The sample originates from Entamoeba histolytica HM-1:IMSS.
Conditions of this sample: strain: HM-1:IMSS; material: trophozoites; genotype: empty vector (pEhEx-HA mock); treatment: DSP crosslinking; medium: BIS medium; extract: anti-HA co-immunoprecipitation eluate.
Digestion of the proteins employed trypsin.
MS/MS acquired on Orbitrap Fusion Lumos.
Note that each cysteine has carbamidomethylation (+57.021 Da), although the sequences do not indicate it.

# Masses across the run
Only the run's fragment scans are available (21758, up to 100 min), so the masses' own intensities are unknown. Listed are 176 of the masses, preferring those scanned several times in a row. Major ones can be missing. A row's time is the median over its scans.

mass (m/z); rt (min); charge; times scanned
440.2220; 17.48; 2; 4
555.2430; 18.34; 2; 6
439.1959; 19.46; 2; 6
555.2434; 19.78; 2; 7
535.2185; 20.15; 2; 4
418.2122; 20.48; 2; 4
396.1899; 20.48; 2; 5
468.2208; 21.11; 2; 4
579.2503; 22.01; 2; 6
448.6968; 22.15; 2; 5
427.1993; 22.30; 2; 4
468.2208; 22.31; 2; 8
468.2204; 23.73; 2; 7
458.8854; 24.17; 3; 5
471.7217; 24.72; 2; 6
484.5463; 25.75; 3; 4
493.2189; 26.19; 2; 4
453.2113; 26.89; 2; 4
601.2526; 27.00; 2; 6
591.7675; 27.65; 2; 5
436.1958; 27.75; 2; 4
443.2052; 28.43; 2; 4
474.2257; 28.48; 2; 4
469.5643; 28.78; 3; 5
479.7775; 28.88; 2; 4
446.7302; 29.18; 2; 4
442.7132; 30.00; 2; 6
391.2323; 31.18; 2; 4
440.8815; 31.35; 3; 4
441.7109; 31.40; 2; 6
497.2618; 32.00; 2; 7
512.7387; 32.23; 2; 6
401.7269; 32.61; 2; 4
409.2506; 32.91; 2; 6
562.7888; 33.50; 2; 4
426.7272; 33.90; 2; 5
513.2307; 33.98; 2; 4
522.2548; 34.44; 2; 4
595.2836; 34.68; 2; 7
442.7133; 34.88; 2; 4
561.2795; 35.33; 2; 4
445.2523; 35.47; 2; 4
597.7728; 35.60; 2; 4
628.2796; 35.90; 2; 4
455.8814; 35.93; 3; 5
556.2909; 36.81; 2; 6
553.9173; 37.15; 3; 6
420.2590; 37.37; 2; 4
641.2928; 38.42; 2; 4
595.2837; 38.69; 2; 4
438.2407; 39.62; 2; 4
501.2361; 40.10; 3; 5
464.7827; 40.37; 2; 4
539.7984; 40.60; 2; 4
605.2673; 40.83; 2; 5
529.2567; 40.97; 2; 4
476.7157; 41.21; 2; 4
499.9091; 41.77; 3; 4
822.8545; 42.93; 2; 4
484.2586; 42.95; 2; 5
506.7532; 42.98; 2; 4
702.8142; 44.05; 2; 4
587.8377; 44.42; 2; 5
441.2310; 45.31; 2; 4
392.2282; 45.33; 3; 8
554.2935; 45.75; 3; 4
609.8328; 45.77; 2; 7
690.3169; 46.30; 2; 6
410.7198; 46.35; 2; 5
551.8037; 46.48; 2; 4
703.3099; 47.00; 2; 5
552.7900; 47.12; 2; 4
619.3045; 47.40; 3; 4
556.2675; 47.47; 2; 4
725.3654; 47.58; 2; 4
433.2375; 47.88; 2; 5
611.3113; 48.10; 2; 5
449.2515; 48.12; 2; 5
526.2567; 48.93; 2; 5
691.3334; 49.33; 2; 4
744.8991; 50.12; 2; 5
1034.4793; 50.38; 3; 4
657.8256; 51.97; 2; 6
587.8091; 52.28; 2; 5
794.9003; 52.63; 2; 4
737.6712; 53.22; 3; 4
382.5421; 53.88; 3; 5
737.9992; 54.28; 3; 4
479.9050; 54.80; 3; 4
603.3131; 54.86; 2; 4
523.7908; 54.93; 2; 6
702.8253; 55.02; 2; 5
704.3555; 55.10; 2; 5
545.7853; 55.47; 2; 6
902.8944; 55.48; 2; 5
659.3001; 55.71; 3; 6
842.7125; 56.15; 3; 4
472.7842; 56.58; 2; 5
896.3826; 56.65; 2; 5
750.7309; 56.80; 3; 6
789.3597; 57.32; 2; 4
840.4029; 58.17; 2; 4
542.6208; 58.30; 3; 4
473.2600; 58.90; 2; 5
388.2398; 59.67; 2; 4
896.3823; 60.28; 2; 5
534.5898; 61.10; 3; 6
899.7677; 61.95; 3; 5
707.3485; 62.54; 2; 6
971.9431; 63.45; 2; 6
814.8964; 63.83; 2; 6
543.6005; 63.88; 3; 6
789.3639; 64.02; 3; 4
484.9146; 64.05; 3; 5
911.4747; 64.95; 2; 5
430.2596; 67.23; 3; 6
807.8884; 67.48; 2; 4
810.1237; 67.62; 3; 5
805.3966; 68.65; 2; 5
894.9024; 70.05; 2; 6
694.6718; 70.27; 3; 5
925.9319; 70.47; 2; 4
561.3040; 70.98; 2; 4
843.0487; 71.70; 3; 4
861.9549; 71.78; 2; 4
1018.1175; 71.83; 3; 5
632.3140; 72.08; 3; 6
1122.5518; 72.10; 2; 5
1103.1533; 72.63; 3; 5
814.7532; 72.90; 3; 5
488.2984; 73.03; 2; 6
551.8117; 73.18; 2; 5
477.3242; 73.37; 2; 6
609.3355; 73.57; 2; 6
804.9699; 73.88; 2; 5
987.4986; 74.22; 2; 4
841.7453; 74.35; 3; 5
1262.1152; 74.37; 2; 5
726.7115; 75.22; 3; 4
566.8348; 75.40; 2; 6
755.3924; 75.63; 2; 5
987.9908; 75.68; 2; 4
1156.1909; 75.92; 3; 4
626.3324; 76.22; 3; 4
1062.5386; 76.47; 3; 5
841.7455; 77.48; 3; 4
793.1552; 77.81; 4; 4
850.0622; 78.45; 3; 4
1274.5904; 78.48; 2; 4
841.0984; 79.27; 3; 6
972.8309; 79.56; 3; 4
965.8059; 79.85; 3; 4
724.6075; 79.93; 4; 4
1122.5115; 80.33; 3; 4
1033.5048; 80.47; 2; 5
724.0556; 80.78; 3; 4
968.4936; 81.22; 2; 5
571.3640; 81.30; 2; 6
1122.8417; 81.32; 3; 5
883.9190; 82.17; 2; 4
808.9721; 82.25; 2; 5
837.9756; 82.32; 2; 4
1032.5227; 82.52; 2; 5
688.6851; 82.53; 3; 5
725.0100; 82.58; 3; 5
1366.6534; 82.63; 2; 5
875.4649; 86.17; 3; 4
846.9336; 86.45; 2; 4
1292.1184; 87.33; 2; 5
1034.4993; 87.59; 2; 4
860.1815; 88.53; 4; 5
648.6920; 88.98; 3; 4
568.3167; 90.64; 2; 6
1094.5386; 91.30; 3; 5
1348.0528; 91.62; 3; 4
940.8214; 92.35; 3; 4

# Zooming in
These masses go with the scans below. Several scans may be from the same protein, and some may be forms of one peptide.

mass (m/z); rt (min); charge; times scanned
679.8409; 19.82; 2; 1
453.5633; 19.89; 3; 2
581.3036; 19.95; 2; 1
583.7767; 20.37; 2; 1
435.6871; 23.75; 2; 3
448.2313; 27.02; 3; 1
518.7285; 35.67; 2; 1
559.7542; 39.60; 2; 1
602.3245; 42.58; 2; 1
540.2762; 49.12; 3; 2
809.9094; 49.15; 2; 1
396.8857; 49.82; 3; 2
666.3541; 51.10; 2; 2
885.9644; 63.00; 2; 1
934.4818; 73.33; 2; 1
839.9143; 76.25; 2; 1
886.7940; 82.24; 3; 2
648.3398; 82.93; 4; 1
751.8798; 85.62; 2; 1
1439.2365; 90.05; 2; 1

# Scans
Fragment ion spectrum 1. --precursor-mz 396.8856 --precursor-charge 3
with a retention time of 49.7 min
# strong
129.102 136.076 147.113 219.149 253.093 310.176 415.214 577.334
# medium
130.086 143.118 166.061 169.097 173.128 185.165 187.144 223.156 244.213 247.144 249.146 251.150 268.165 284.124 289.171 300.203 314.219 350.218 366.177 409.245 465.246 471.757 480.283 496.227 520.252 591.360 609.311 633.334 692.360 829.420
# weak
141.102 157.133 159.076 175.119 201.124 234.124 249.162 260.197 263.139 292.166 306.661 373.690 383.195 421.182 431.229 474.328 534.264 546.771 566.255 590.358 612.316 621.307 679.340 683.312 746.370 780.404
Sequence: FVIHDPAVYK, almost certain, 99%
Source protein: Alpha-NAC protein, putative (EHI_083250, C4M758)
Marked peaks:
- 147.11: y1+ +K
- 310.18: y2+ +Y
- 409.25: y3+ +V
- 480.28: y4+ +A
- 577.33: y5+ +P
- 289.17: y5++
- 692.36: y6+ +D
- 829.42: y7+ +H
- 415.21: y7++
- 471.76: y8++ +I
- 247.14: b2+ +FV
- 249.15: b4++ +IH
- 612.32: b5+ +D
- 306.66: b5++
- 780.40: b7+ +PA
- 129.10: y1-H2O+
- 130.09: y1-NH3+
- 292.17: y2-H2O+
- 219.15: a2+
- 141.10: int. PA-CO
- 169.10: int. PA
- 223.16: int. IH-CO
- 251.15: int. IH
- 253.09: int. HD
- 263.14: int. VY
- 268.17: int. PAV
- 284.12: int. DPA
- 350.22: int. VIH
- 366.18: int. IHD
- 383.20: int. DPAV
- 421.18: int. HDPA
- 431.23: int. PAVY
- 465.25: int. VIHD
- 136.08: Y immonium

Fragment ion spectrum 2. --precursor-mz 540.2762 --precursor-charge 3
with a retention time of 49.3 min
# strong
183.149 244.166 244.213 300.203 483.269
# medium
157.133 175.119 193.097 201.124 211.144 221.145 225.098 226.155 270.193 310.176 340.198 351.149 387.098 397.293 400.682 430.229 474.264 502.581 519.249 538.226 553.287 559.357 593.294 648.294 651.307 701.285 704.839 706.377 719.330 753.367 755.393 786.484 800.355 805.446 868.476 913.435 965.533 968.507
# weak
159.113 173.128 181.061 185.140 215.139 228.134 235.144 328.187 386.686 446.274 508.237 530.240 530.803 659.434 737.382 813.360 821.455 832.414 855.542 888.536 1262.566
Sequence: LPSSEHYVIYGEPK, almost certain, 99%
Source protein: Alpha-NAC protein, putative (EHI_083250, C4M758)
Marked peaks:
- 244.17: y2+ +PK
- 430.23: y4+ +GE
- 593.29: y5+ +Y
- 706.38: y6+ +I
- 805.45: y7+ +V
- 968.51: y8+ +Y
- 553.29: y9++ +H
- 704.84: y12++ +SSE
- 753.37: y13++ +P
- 502.58: y13+++
- 211.14: b2+ +LP
- 651.31: b6+
- 913.44: b8+ +YV
- 226.16: y2-H2O+
- 183.15: a2+
- 538.23: int. PSSEH
- 701.29: int. PSSEHY

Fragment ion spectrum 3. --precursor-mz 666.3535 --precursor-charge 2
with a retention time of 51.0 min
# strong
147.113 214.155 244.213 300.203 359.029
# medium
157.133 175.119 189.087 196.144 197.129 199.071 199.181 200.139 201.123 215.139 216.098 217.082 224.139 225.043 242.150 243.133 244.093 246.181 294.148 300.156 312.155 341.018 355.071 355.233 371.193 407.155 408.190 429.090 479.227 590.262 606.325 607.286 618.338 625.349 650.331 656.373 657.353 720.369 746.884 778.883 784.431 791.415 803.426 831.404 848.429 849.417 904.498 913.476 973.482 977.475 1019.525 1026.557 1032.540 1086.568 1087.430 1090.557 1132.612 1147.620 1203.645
Sequence: QLLEQLQANM[+15.9949]K, almost certain, 99%
Source protein: Alpha-NAC protein, putative (EHI_083250, C4M758)
Marked peaks:
- 147.11: y1+ +K
- 294.15: y2+ +M[+15.9949]
- 408.19: y3+ +N
- 479.23: y4+ +A
- 607.29: y5+ +Q
- 720.37: y6+ +L
- 848.43: y7+ +Q
- 977.48: y8+ +E
- 1090.56: y9+ +L
- 1203.65: y10+ +L
- 242.15: b2+ +QL
- 355.23: b3+ +L
- 590.26: y5-NH3+
- 656.37: y6-CH4SO+
- 784.43: y7-CH4SO+
- 831.40: y7-NH3+
- 913.48: y8-CH4SO+
- 1026.56: y9-CH4SO+
- 224.14: b2-H2O+
- 214.16: a2+
- 657.35: prec-H2O++
- 371.19: int. LEQ

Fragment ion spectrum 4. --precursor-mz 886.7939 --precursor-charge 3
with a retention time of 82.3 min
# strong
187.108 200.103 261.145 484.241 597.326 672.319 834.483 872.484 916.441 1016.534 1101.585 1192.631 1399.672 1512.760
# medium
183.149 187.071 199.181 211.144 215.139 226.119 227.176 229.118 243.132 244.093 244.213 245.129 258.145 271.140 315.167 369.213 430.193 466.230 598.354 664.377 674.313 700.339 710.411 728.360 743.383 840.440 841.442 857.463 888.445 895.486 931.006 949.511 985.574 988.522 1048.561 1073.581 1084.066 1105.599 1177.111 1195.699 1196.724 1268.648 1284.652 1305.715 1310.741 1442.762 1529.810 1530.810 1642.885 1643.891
Sequence: GAAAGEGLGNAFLSHISGVDGIYQVVR, almost certain, 99%
Source protein: Obg-like ATPase 1 (EHI_148270, C4LSZ7)
Marked peaks:
- 664.38: y5+
- 834.48: y7+ +GI
- 949.51: y8+ +D
- 1105.60: y10+ +GV
- 1192.63: y11+ +S
- 1305.72: y12+ +I
- 1442.76: y13+ +H
- 1529.81: y14+ +S
- 1642.89: y15+ +L
- 895.49: y16++ +F
- 931.01: y17++ +A
- 1016.53: y19++ +GN
- 1101.59: y21++ +GL
- 200.10: b3+ +GAA
- 271.14: b4+ +A
- 244.09: int. GEG
- 258.15: int. ISG
- 1530.81: y14+ iso1
- 1643.89: y15+ iso1
Probably co-isolated: IEKDDAPFPSALDLIE, charge 2, m/z 886.95; its peaks: b2+ 243.13, y2+ 261.15, b6+ 672.32, y8+ 857.46, b8+ 916.44, b12+ 1284.65, b13+ 1399.67, b14+ 1512.76

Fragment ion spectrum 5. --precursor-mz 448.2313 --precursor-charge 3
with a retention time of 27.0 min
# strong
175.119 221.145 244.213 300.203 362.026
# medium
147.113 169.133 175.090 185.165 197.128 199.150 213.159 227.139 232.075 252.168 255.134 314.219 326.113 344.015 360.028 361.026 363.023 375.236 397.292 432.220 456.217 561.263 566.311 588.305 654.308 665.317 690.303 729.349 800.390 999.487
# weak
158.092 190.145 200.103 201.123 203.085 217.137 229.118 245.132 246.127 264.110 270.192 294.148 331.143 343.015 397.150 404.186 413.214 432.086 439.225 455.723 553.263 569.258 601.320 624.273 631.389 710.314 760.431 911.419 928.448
Sequence: VLMAQANTTHEK, almost certain, 99%
Source protein: Alpha-NAC protein, putative (EHI_083250, C4M758)
Marked peaks:
- 147.11: y1+ +K
- 413.21: y3+ +HE
- 729.35: y6+ +NTT
- 800.39: y7+ +A
- 928.45: y8+ +Q
- 999.49: y9+ +A
- 213.16: b2+ +VL
- 911.42: y8-NH3+
- 455.72: y8-H2O++
- 456.22: y8-NH3++
- 185.17: a2+

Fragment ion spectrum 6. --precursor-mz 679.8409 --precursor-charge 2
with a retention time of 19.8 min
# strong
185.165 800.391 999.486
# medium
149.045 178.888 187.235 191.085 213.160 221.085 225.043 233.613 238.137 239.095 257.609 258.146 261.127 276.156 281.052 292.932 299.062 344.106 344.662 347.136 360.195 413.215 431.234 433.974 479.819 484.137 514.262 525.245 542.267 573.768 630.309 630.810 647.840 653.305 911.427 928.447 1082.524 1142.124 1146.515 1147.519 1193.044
Against scan 5, this peptide measures about 16.00 Da heavier. The peaks in common include scan 5's b2+, y3+, y7+, y8+ and y9+.
Sequence: VLM[+15.9949]AQANTTHEK, almost certain, 99%
Source protein: Alpha-NAC protein, putative (EHI_083250, C4M758)
Marked peaks:
- 276.16: y2+ +EK
- 413.22: y3+ +H
- 514.26: y4+ +T
- 800.39: y7+ +ANT
- 928.45: y8+ +Q
- 999.49: y9+ +A
- 1146.52: y10+ +M[+15.9949]
- 573.77: y10++
- 630.31: y11++ +L
- 213.16: b2+ +VL
- 360.20: b3+ +M[+15.9949]
- 431.23: b4+ +A
- 542.27: b10++
- 258.15: y2-H2O+
- 911.43: y8-NH3+
- 1082.52: y10-CH4SO+
- 185.17: a2+
- 647.84: prec-CH4SO++
- 261.13: int. LM[+15.9949]
- 347.14: int. M[+15.9949]AQ
- 630.81: y11++ iso1
- 1147.52: y10+ iso1

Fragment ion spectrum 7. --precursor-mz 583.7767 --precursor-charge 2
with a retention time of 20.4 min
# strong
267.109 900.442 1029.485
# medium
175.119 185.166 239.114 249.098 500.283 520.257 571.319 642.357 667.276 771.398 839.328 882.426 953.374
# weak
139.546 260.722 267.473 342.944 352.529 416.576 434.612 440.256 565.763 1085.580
Sequence: HEEEAAPVER, almost certain, 99%
Source protein: Alpha-NAC protein, putative (EHI_083250, C4M758)
Marked peaks:
- 175.12: y1+ +R
- 500.28: y4+ +PVE
- 571.32: y5+ +A
- 642.36: y6+ +A
- 771.40: y7+ +E
- 900.44: y8+ +E
- 1029.49: y9+ +E
- 267.11: b2+ +HE
- 882.43: y8-H2O+
- 249.10: b2-H2O+
- 239.11: a2+

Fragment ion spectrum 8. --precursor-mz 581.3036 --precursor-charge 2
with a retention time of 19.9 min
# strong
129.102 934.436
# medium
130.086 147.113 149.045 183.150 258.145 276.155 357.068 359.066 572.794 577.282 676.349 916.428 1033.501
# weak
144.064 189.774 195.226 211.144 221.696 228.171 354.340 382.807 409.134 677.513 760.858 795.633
Sequence: KVEEVATEEK, almost certain, 99%
Source protein: Alpha-NAC protein, putative (EHI_083250, C4M758)
Marked peaks:
- 147.11: y1+ +K
- 276.16: y2+ +E
- 577.28: y5+ +ATE
- 676.35: y6+ +V
- 934.44: y8+ +EE
- 1033.50: y9+ +V
- 228.17: b2+ +KV
- 129.10: y1-H2O+
- 130.09: y1-NH3+
- 258.15: y2-H2O+
- 916.43: y8-H2O+
- 211.14: b2-NH3+
- 572.79: prec-NH3++

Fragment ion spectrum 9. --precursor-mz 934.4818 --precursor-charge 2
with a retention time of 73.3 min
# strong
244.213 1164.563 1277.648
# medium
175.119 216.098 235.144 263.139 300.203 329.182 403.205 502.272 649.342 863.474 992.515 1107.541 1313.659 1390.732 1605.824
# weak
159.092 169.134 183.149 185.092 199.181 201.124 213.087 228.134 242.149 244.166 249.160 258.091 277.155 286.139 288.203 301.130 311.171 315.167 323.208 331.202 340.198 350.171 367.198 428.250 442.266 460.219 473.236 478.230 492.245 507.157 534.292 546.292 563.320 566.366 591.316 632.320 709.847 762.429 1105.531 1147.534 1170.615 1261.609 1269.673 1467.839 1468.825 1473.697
Sequence: YVSQLLGDETIFVNNR, almost certain, 99%
Source protein: Rho guanine nucleotide exchange factor, putative (EHI_183580, C4M737)
Marked peaks:
- 175.12: y1+ +R
- 403.21: y3+ +NN
- 502.27: y4+ +V
- 649.34: y5+ +F
- 762.43: y6+ +I
- 863.47: y7+ +T
- 992.52: y8+ +E
- 1107.54: y9+ +D
- 1164.56: y10+ +G
- 1277.65: y11+ +L
- 1390.73: y12+ +L
- 1605.82: y14+ +SQ
- 263.14: b2+ +YV
- 350.17: b3+ +S
- 478.23: b4+ +Q
- 591.32: b5+ +L
- 632.32: y5-NH3+
- 1147.53: y10-NH3+
- 460.22: b4-H2O+
- 235.14: a2+
- 563.32: a5+
- 216.10: int. SQ
- 242.15: int. QL
- 286.14: int. LGD
- 311.17: int. SQL-H2O
- 315.17: int. VSQ
- 329.18: int. SQL
- 428.25: int. VSQL
- 442.27: int. SQLL

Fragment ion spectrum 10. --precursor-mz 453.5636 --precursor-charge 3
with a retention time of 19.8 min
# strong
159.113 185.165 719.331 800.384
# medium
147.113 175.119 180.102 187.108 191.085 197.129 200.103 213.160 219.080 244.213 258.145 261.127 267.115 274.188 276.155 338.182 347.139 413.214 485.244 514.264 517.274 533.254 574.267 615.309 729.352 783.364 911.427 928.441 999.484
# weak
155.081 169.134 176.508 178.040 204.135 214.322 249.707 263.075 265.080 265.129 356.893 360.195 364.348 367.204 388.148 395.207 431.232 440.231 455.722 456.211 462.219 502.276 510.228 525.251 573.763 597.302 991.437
The same neutral mass as scan 6, at another charge and at about the same time. Shared peaks include that scan's b4+, y2+, y3+, y4+, y7+, y8+, y9+ and y10++.
Sequence: VLM[+15.9949]AQANTTHEK, almost certain, 99%
Source protein: Alpha-NAC protein, putative (EHI_083250, C4M758)
Marked peaks:
- 147.11: y1+ +K
- 276.16: y2+ +E
- 413.21: y3+ +H
- 514.26: y4+ +T
- 615.31: y5+ +T
- 729.35: y6+ +N
- 800.38: y7+ +A
- 928.44: y8+ +Q
- 999.48: y9+ +A
- 573.76: y10++ +M[+15.9949]
- 213.16: b2+ +VL
- 360.20: b3+ +M[+15.9949]
- 431.23: b4+ +A
- 258.15: y2-H2O+
- 395.21: y3-H2O+
- 597.30: y5-H2O+
- 783.36: y7-NH3+
- 911.43: y8-NH3+
- 455.72: y8-H2O++
- 456.21: y8-NH3++
- 185.17: a2+
- 347.14: int. M[+15.9949]AQ

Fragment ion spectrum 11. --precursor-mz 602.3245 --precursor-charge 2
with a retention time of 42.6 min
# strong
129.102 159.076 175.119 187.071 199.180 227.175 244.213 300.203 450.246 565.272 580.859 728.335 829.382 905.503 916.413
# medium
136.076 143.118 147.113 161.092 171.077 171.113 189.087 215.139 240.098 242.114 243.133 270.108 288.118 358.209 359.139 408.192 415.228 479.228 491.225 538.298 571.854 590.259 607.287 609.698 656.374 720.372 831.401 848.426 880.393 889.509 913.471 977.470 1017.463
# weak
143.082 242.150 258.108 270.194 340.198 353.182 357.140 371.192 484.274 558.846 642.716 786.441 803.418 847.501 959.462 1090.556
Compared with scan 3, the neutral mass is about 128.06 Da lighter. Recurring here: scan 3's y1+, y3+, y4+, y5+, y6+, y7+, y8+ and y9+. Shifted by that mass: that scan's b3+ to 227.18 (b2+ here).
Sequence: LLEQLQANM[+15.9949]K, more likely than not, 80%; alternatively ILEQLQANM[+15.9949]K, less likely, 15%
Source protein: Alpha-NAC protein, putative (EHI_083250, C4M758)
Marked peaks, taking the likeliest candidate:
- 147.11: y1+ +K
- 408.19: y3+ +NM[+15.9949]
- 479.23: y4+ +A
- 607.29: y5+ +Q
- 720.37: y6+ +L
- 848.43: y7+ +Q
- 977.47: y8+ +E
- 1090.56: y9+ +L
- 227.18: b2+ +LL
- 484.27: b4+ +EQ
- 129.10: y1-H2O+
- 415.23: y4-CH4SO+
- 590.26: y5-NH3+
- 656.37: y6-CH4SO+
- 831.40: y7-NH3+
- 913.47: y8-CH4SO+
- 959.46: y8-H2O+
- 199.18: a2+
Probably co-isolated: DATSTYDFQR, charge 2, m/z 602.27; its peaks: y1+ 175.12, b2+ 187.07, b3+ 288.12, y3+ 450.25, y4+ 565.27, y5+ 728.34, y6+ 829.38, y7+ 916.41, y8+ 1017.46

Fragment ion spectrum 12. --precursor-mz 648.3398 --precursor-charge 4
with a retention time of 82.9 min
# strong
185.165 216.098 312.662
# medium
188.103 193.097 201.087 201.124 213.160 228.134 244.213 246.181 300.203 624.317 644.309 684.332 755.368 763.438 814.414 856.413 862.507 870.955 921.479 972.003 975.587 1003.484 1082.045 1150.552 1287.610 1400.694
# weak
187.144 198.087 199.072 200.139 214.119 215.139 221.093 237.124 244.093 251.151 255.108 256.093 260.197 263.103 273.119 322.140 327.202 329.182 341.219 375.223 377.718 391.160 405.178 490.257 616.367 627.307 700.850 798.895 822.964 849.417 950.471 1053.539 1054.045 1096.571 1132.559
Sequence: IVNTGYTTLNLIHFFTAGHDEVK, almost certain, 99%
Source protein: Obg-like ATPase 1 (EHI_148270, C4LSZ7)
Marked peaks:
- 246.18: y2+ +VK
- 375.22: y3+ +E
- 627.31: y5+ +HD
- 684.33: y6+ +G
- 755.37: y7+ +A
- 856.41: y8+ +T
- 1003.48: y9+ +F
- 1150.55: y10+ +F
- 1287.61: y11+ +H
- 644.31: y11++
- 1400.69: y12+ +I
- 700.85: y12++
- 814.41: y14++ +NL
- 870.96: y15++ +L
- 921.48: y16++ +T
- 972.00: y17++ +T
- 1053.54: y18++ +Y
- 1082.05: y19++ +G
- 213.16: b2+ +IV
- 327.20: b3+ +N
- 185.17: a2+
- 187.14: int. TL-CO
- 188.10: int. NT-CO
- 193.10: int. GY-CO
- 198.09: int. NT-H2O
- 200.14: int. LN-CO
- 214.12: int. VN
- 215.14: int. TL
- 216.10: int. NT
- 221.09: int. GY
- 228.13: int. LN
- 251.15: int. IH
- 255.11: int. NTG-H2O
- 273.12: int. NTG
- 322.14: int. TGY
- 329.18: int. TLN
- 341.22: int. LNL
- 1054.05: y18++ iso1

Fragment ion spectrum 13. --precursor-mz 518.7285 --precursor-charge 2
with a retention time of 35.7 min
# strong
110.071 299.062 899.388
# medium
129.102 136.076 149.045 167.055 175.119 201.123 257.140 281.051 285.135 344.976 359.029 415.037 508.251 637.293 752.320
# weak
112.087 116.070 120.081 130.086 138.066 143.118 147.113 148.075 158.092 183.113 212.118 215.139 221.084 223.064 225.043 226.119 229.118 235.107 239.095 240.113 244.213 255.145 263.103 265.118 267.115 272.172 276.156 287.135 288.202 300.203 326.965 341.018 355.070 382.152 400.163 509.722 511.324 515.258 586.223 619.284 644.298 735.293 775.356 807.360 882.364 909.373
Sequence: HFDEGFER, almost certain, 99%
Source protein: Rho guanine nucleotide exchange factor, putative (EHI_183580, C4M737)
Marked peaks:
- 175.12: y1+ +R
- 508.25: y4+ +GFE
- 637.29: y5+ +E
- 752.32: y6+ +D
- 899.39: y7+ +F
- 285.14: b2+ +HF
- 400.16: b3+ +D
- 586.22: b5+ +EG
- 158.09: y1-NH3+
- 287.14: y2-NH3+
- 619.28: y5-H2O+
- 735.29: y6-NH3+
- 882.36: y7-NH3+
- 382.15: b3-H2O+
- 257.14: a2+
- 509.72: prec-H2O++
- 235.11: int. FD-CO
- 263.10: int. FD
- 110.07: H immonium
- 112.09: R-NH3 immonium
- 120.08: F immonium

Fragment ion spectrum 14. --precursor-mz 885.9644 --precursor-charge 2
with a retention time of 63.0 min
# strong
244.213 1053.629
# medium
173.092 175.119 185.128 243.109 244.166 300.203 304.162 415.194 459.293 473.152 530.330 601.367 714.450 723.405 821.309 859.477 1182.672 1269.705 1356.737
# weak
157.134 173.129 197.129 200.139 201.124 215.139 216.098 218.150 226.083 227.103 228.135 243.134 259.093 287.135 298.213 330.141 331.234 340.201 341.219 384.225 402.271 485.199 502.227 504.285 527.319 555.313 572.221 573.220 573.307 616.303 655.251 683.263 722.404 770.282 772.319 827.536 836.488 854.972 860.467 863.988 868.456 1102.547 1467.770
Sequence: TANQSSEPEILAAGALAK, almost certain, 99%
Source protein: Obg-like ATPase 1 (EHI_148270, C4LSZ7)
Marked peaks:
- 218.15: y2+ +AK
- 331.23: y3+ +L
- 402.27: y4+ +A
- 459.29: y5+ +G
- 530.33: y6+ +A
- 601.37: y7+ +A
- 714.45: y8+ +L
- 827.54: y9+ +I
- 1053.63: y11+ +PE
- 527.32: y11++
- 1182.67: y12+ +E
- 1269.71: y13+ +S
- 1356.74: y14+ +S
- 173.09: b2+ +TA
- 287.14: b3+ +N
- 415.19: b4+ +Q
- 502.23: b5+ +S
- 200.14: y2-H2O+
- 201.12: y2-NH3+
- 1467.77: y15-NH3+
- 485.20: b5-NH3+
- 157.13: int. LA-CO
- 185.13: int. LA
- 215.14: int. EI-CO
- 216.10: int. QS
- 227.10: int. EP
- 243.11: int. NQ
- 243.13: int. EI
- 298.21: int. ILA
- 330.14: int. NQS

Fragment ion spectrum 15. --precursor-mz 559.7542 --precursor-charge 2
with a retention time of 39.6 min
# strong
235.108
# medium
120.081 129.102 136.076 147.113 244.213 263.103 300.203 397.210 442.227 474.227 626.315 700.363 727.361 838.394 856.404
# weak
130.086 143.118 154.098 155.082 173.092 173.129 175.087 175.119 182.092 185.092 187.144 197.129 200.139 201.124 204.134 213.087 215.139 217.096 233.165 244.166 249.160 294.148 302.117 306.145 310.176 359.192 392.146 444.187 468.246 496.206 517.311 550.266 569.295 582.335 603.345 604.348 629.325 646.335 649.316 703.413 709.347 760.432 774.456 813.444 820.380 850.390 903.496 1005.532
Sequence: DFETGTASYK, almost certain, 99%
Source protein: Uncharacterized protein (EHI_098000, C4M497)
Marked peaks:
- 147.11: y1+ +K
- 310.18: y2+ +Y
- 397.21: y3+ +S
- 468.25: y4+ +A
- 569.30: y5+ +T
- 626.32: y6+ +G
- 727.36: y7+ +T
- 856.40: y8+ +E
- 263.10: b2+ +DF
- 392.15: b3+ +E
- 129.10: y1-H2O+
- 130.09: y1-NH3+
- 709.35: y7-H2O+
- 838.39: y8-H2O+
- 235.11: a2+
- 155.08: int. TA-H2O
- 173.09: int. TA
- 120.08: F immonium
- 136.08: Y immonium

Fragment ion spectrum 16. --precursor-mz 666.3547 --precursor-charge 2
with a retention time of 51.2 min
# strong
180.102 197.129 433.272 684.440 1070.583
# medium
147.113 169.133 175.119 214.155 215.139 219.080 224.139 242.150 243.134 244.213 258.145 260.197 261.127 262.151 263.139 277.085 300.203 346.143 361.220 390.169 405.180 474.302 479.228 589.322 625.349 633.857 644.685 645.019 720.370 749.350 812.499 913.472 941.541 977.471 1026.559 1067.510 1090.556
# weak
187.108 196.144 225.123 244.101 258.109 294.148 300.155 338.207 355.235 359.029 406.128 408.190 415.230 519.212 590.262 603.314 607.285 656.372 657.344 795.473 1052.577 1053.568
Same precursor as scan 3 and at about the same time. Shared peaks include that scan's y1+, y2+, y3+, y4+, y5+, y6+, y8+ and y9+.
Sequence: QLLEQLQANM[+15.9949]K, almost certain, 99%
Source protein: Alpha-NAC protein, putative (EHI_083250, C4M758)
Marked peaks:
- 147.11: y1+ +K
- 294.15: y2+ +M[+15.9949]
- 408.19: y3+ +N
- 479.23: y4+ +A
- 607.29: y5+ +Q
- 720.37: y6+ +L
- 977.47: y8+ +EQ
- 1090.56: y9+ +L
- 242.15: b2+ +QL
- 355.24: b3+ +L
- 415.23: y4-CH4SO+
- 590.26: y5-NH3+
- 656.37: y6-CH4SO+
- 913.47: y8-CH4SO+
- 1026.56: y9-CH4SO+
- 224.14: b2-H2O+
- 225.12: b2-NH3+
- 338.21: b3-NH3+
- 214.16: a2+
- 657.34: prec-H2O++
Probably co-isolated: LM[+15.9949]EEQPLLVSR, charge 2, m/z 665.86; its peaks: y1+ 175.12, b2+ 261.13, y2+ 262.15, y3+ 361.22, b3+ 390.17, y4+ 474.30, b4+ 519.21, y6+ 684.44, y7+ 812.50, y8+ 941.54, y9+ 1070.58

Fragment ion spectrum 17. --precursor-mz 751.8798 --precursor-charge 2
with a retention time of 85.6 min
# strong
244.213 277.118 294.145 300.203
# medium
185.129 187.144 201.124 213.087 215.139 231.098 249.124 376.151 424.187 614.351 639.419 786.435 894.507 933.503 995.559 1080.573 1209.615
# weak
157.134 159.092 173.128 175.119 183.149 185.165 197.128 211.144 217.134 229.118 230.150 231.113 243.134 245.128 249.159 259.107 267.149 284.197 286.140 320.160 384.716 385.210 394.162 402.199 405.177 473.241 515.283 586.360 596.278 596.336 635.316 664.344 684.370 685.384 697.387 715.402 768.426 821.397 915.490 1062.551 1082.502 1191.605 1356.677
Sequence: TKGDLVTAFFEFQ, almost certain, 99%
Source protein: Alpha-NAC protein, putative (EHI_083250, C4M758)
Marked peaks:
- 294.15: y2+ +FQ
- 230.15: b2+ +TK
- 402.20: b4+ +GD
- 515.28: b5+ +L
- 614.35: b6+ +V
- 715.40: b7+ +T
- 786.44: b8+ +A
- 933.50: b9+ +F
- 1080.57: b10+ +F
- 1209.62: b11+ +E
- 1356.68: b12+ +F
- 277.12: y2-NH3+
- 405.18: y3-H2O+
- 596.34: b6-H2O+
- 697.39: b7-H2O+
- 768.43: b8-H2O+
- 384.72: b8-H2O++
- 385.21: b8-NH3++
- 915.49: b9-H2O+
- 1191.61: b11-H2O+
- 586.36: a6+
- 173.13: int. VT-CO
- 201.12: int. VT
- 229.12: int. DL
- 286.14: int. GDL
- 320.16: int. TAF
- 424.19: int. FFE

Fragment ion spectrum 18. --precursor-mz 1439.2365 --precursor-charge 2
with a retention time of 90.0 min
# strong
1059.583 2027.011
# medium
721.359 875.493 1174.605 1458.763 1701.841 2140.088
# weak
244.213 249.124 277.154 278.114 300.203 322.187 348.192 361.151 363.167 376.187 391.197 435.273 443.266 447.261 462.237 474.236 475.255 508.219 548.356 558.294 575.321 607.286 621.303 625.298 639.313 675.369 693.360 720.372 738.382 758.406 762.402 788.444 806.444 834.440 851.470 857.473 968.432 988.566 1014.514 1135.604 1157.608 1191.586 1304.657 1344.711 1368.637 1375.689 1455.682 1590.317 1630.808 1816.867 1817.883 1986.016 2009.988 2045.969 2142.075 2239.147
Sequence: IYNTFVLPIDAGDNGIDPSPTELLFR, almost certain, 99%
Source protein: Uncharacterized protein (EHI_154280, C4M592)
Marked peaks:
- 322.19: y2+ +FR
- 435.27: y3+ +L
- 548.36: y4+ +L
- 875.49: y7+ +PTE
- 1059.58: y9+ +PS
- 1174.61: y10+ +D
- 1344.71: y12+ +GI
- 1458.76: y13+ +N
- 1630.81: y15+ +GD
- 1701.84: y16+ +A
- 1816.87: y17+ +D
- 2027.01: y19+ +PI
- 2140.09: y20+ +L
- 2239.15: y21+ +V
- 277.15: b2+ +IY
- 391.20: b3+ +N
- 639.31: b5+ +TF
- 738.38: b6+ +V
- 851.47: b7+ +L
- 2009.99: y19-NH3+
- 474.24: b4-H2O+
- 621.30: b5-H2O+
- 720.37: b6-H2O+
- 721.36: b6-NH3+
- 834.44: b7-NH3+
- 249.12: int. TF
- 278.11: int. YN
- 348.19: int. TFV
- 363.17: int. NTF
- 462.24: int. NTFV
- 1817.88: y17+ iso1

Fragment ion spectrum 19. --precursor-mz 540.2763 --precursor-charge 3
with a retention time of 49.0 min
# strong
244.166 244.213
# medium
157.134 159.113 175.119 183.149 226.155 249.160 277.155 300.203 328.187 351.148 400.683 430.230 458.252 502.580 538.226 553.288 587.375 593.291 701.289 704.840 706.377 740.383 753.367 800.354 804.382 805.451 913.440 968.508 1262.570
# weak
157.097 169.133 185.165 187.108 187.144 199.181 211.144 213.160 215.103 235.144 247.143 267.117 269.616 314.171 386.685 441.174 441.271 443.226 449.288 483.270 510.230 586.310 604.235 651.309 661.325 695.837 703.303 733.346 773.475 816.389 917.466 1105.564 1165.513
The same precursor as scan 2 and at about the same time. Shared peaks include scan 2's y5+, y6+, y7+, y8+, y9++, y12++, y13++ and y13+++.
Sequence: LPSSEHYVIYGEPK, almost certain, 99%
Source protein: Alpha-NAC protein, putative (EHI_083250, C4M758)
Marked peaks:
- 244.17: y2+ +PK
- 187.11: y3++ +E
- 430.23: y4+ +G
- 593.29: y5+ +Y
- 706.38: y6+ +I
- 805.45: y7+ +V
- 968.51: y8+ +Y
- 1105.56: y9+ +H
- 553.29: y9++
- 661.33: y11++ +SE
- 704.84: y12++ +S
- 753.37: y13++ +P
- 502.58: y13+++
- 211.14: b2+ +LP
- 651.31: b6+
- 913.44: b8+ +YV
- 226.16: y2-H2O+
- 695.84: y12-H2O++
- 183.15: a2+
- 441.17: int. SSEH
- 538.23: int. PSSEH
- 701.29: int. PSSEHY

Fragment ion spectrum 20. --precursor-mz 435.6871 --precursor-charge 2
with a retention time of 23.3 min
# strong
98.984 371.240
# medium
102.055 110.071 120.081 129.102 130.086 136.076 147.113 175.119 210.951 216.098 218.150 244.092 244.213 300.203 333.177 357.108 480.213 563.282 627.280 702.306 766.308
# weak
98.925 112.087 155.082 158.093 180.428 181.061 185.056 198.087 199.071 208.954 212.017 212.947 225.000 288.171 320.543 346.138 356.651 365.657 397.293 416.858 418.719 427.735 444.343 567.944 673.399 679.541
Sequence: NEFM[+15.9949]DAK, almost certain, 99%
Source protein: Alpha-NAC protein, putative (EHI_083250, C4M758)
Marked peaks:
- 147.11: y1+ +K
- 218.15: y2+ +A
- 333.18: y3+ +D
- 480.21: y4+ +M[+15.9949]
- 627.28: y5+ +F
- 244.09: b2+ +NE
- 129.10: y1-H2O+
- 130.09: y1-NH3+
- 563.28: y5-CH4SO+
- 216.10: a2+
- 102.06: E immonium
- 120.08: F immonium

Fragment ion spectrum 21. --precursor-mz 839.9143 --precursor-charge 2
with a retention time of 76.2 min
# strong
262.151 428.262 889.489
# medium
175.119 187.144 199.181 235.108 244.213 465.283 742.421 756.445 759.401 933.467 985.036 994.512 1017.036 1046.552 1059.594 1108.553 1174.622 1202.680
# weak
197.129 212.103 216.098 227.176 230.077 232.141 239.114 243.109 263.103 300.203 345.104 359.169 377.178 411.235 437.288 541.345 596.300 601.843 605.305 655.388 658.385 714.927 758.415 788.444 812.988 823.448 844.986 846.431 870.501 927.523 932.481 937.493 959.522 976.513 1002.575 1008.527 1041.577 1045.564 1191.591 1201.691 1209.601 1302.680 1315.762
Sequence: DFNQDGLFSNLPVGR, almost certain, 99%
Source protein: Uncharacterized protein (EHI_098000, C4M497)
Marked peaks:
- 175.12: y1+ +R
- 232.14: y2+ +G
- 428.26: y4+ +PV
- 541.35: y5+ +L
- 655.39: y6+ +N
- 742.42: y7+ +S
- 889.49: y8+ +F
- 1002.58: y9+ +L
- 1059.59: y10+ +G
- 1174.62: y11+ +D
- 1302.68: y12+ +Q
- 263.10: b2+ +DF
- 411.24: y4-NH3+
- 1041.58: y10-H2O+
- 235.11: a2+

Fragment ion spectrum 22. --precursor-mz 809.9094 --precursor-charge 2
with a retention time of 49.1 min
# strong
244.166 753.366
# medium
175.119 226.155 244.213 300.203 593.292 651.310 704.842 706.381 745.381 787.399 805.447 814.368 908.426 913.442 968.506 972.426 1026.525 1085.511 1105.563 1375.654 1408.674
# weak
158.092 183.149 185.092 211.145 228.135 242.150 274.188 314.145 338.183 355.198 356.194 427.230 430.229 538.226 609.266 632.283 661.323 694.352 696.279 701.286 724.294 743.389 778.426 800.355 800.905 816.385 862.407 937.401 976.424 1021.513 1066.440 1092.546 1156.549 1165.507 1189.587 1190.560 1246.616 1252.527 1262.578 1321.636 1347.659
The same neutral mass as scan 2, in a different charge state and at about the same time. Shared peaks include scan 2's y2+, y4+, y5+, y6+, y7+, y8+, y12++ and y13++.
Sequence: LPSSEHYVIYGEPK, almost certain, 99%
Source protein: Alpha-NAC protein, putative (EHI_083250, C4M758)
Marked peaks:
- 244.17: y2+ +PK
- 430.23: y4+ +GE
- 593.29: y5+ +Y
- 706.38: y6+ +I
- 805.45: y7+ +V
- 968.51: y8+ +Y
- 1105.56: y9+ +H
- 1321.64: y11+ +SE
- 661.32: y11++
- 1408.67: y12+ +S
- 704.84: y12++
- 753.37: y13++ +P
- 211.15: b2+ +LP
- 651.31: b6+
- 814.37: b7+ +Y
- 913.44: b8+ +V
- 1026.53: b9+ +I
- 1189.59: b10+ +Y
- 1246.62: b11+ +G
- 1375.65: b12+ +E
- 226.16: y2-H2O+
- 355.20: y3-H2O+
- 183.15: a2+
- 1347.66: a12+
- 800.91: prec-H2O++
- 185.09: int. PS
- 538.23: int. PSSEH
- 701.29: int. PSSEHY

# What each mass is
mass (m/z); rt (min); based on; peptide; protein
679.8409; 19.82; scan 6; VLM[+15.9949]AQANTTHEK; Alpha-NAC protein, putative (C4M758)
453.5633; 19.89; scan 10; VLM[+15.9949]AQANTTHEK; Alpha-NAC protein, putative (C4M758)
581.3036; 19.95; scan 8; KVEEVATEEK; Alpha-NAC protein, putative (C4M758)
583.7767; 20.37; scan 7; HEEEAAPVER; Alpha-NAC protein, putative (C4M758)
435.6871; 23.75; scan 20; NEFM[+15.9949]DAK; Alpha-NAC protein, putative (C4M758)
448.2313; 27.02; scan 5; VLMAQANTTHEK; Alpha-NAC protein, putative (C4M758)
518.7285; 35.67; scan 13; HFDEGFER; Rho guanine nucleotide exchange factor, putative (C4M737)
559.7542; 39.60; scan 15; DFETGTASYK; Uncharacterized protein (C4M497)
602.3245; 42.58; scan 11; LLEQLQANM[+15.9949]K (I or L uncertain); Alpha-NAC protein, putative (C4M758)
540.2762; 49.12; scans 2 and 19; LPSSEHYVIYGEPK; Alpha-NAC protein, putative (C4M758)
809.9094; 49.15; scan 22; LPSSEHYVIYGEPK; Alpha-NAC protein, putative (C4M758)
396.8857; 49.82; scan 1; FVIHDPAVYK; Alpha-NAC protein, putative (C4M758)
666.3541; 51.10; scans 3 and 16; QLLEQLQANM[+15.9949]K; Alpha-NAC protein, putative (C4M758)
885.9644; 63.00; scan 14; TANQSSEPEILAAGALAK; Obg-like ATPase 1 (C4LSZ7)
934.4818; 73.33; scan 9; YVSQLLGDETIFVNNR; Rho guanine nucleotide exchange factor, putative (C4M737)
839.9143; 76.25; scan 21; DFNQDGLFSNLPVGR; Uncharacterized protein (C4M497)
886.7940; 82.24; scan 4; GAAAGEGLGNAFLSHISGVDGIYQVVR; Obg-like ATPase 1 (C4LSZ7)
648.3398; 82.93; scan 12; IVNTGYTTLNLIHFFTAGHDEVK; Obg-like ATPase 1 (C4LSZ7)
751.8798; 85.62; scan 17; TKGDLVTAFFEFQ; Alpha-NAC protein, putative (C4M758)
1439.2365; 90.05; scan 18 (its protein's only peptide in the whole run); IYNTFVLPIDAGDNGIDPSPTELLFR; Uncharacterized protein (C4M592) (rests on one peptide)

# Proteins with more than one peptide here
- Scans 1, 2, 3, 5, 6, 7, 8, 10, 11, 16, 17, 19, 20 and 22: 9 peptides of Alpha-NAC protein, putative (EHI_083250, C4M758). These scans cover residues 8-17, 60-69, 105-135, 138-148, 188-199 and 207-219 of its 219 residues.
- Scans 4, 12 and 14: 3 peptides of Obg-like ATPase 1 (EHI_148270, C4LSZ7). These scans cover residues 96-122 and 277-317 of its 396 residues.
- Scans 9 and 13: 2 peptides of Rho guanine nucleotide exchange factor, putative (EHI_183580, C4M737). These scans cover residues 236-243 and 495-510 of its 633 residues.
- Scans 15 and 21: 2 peptides of Uncharacterized protein (EHI_098000, C4M497). These scans cover residues 106-115 and 175-189 of its 293 residues.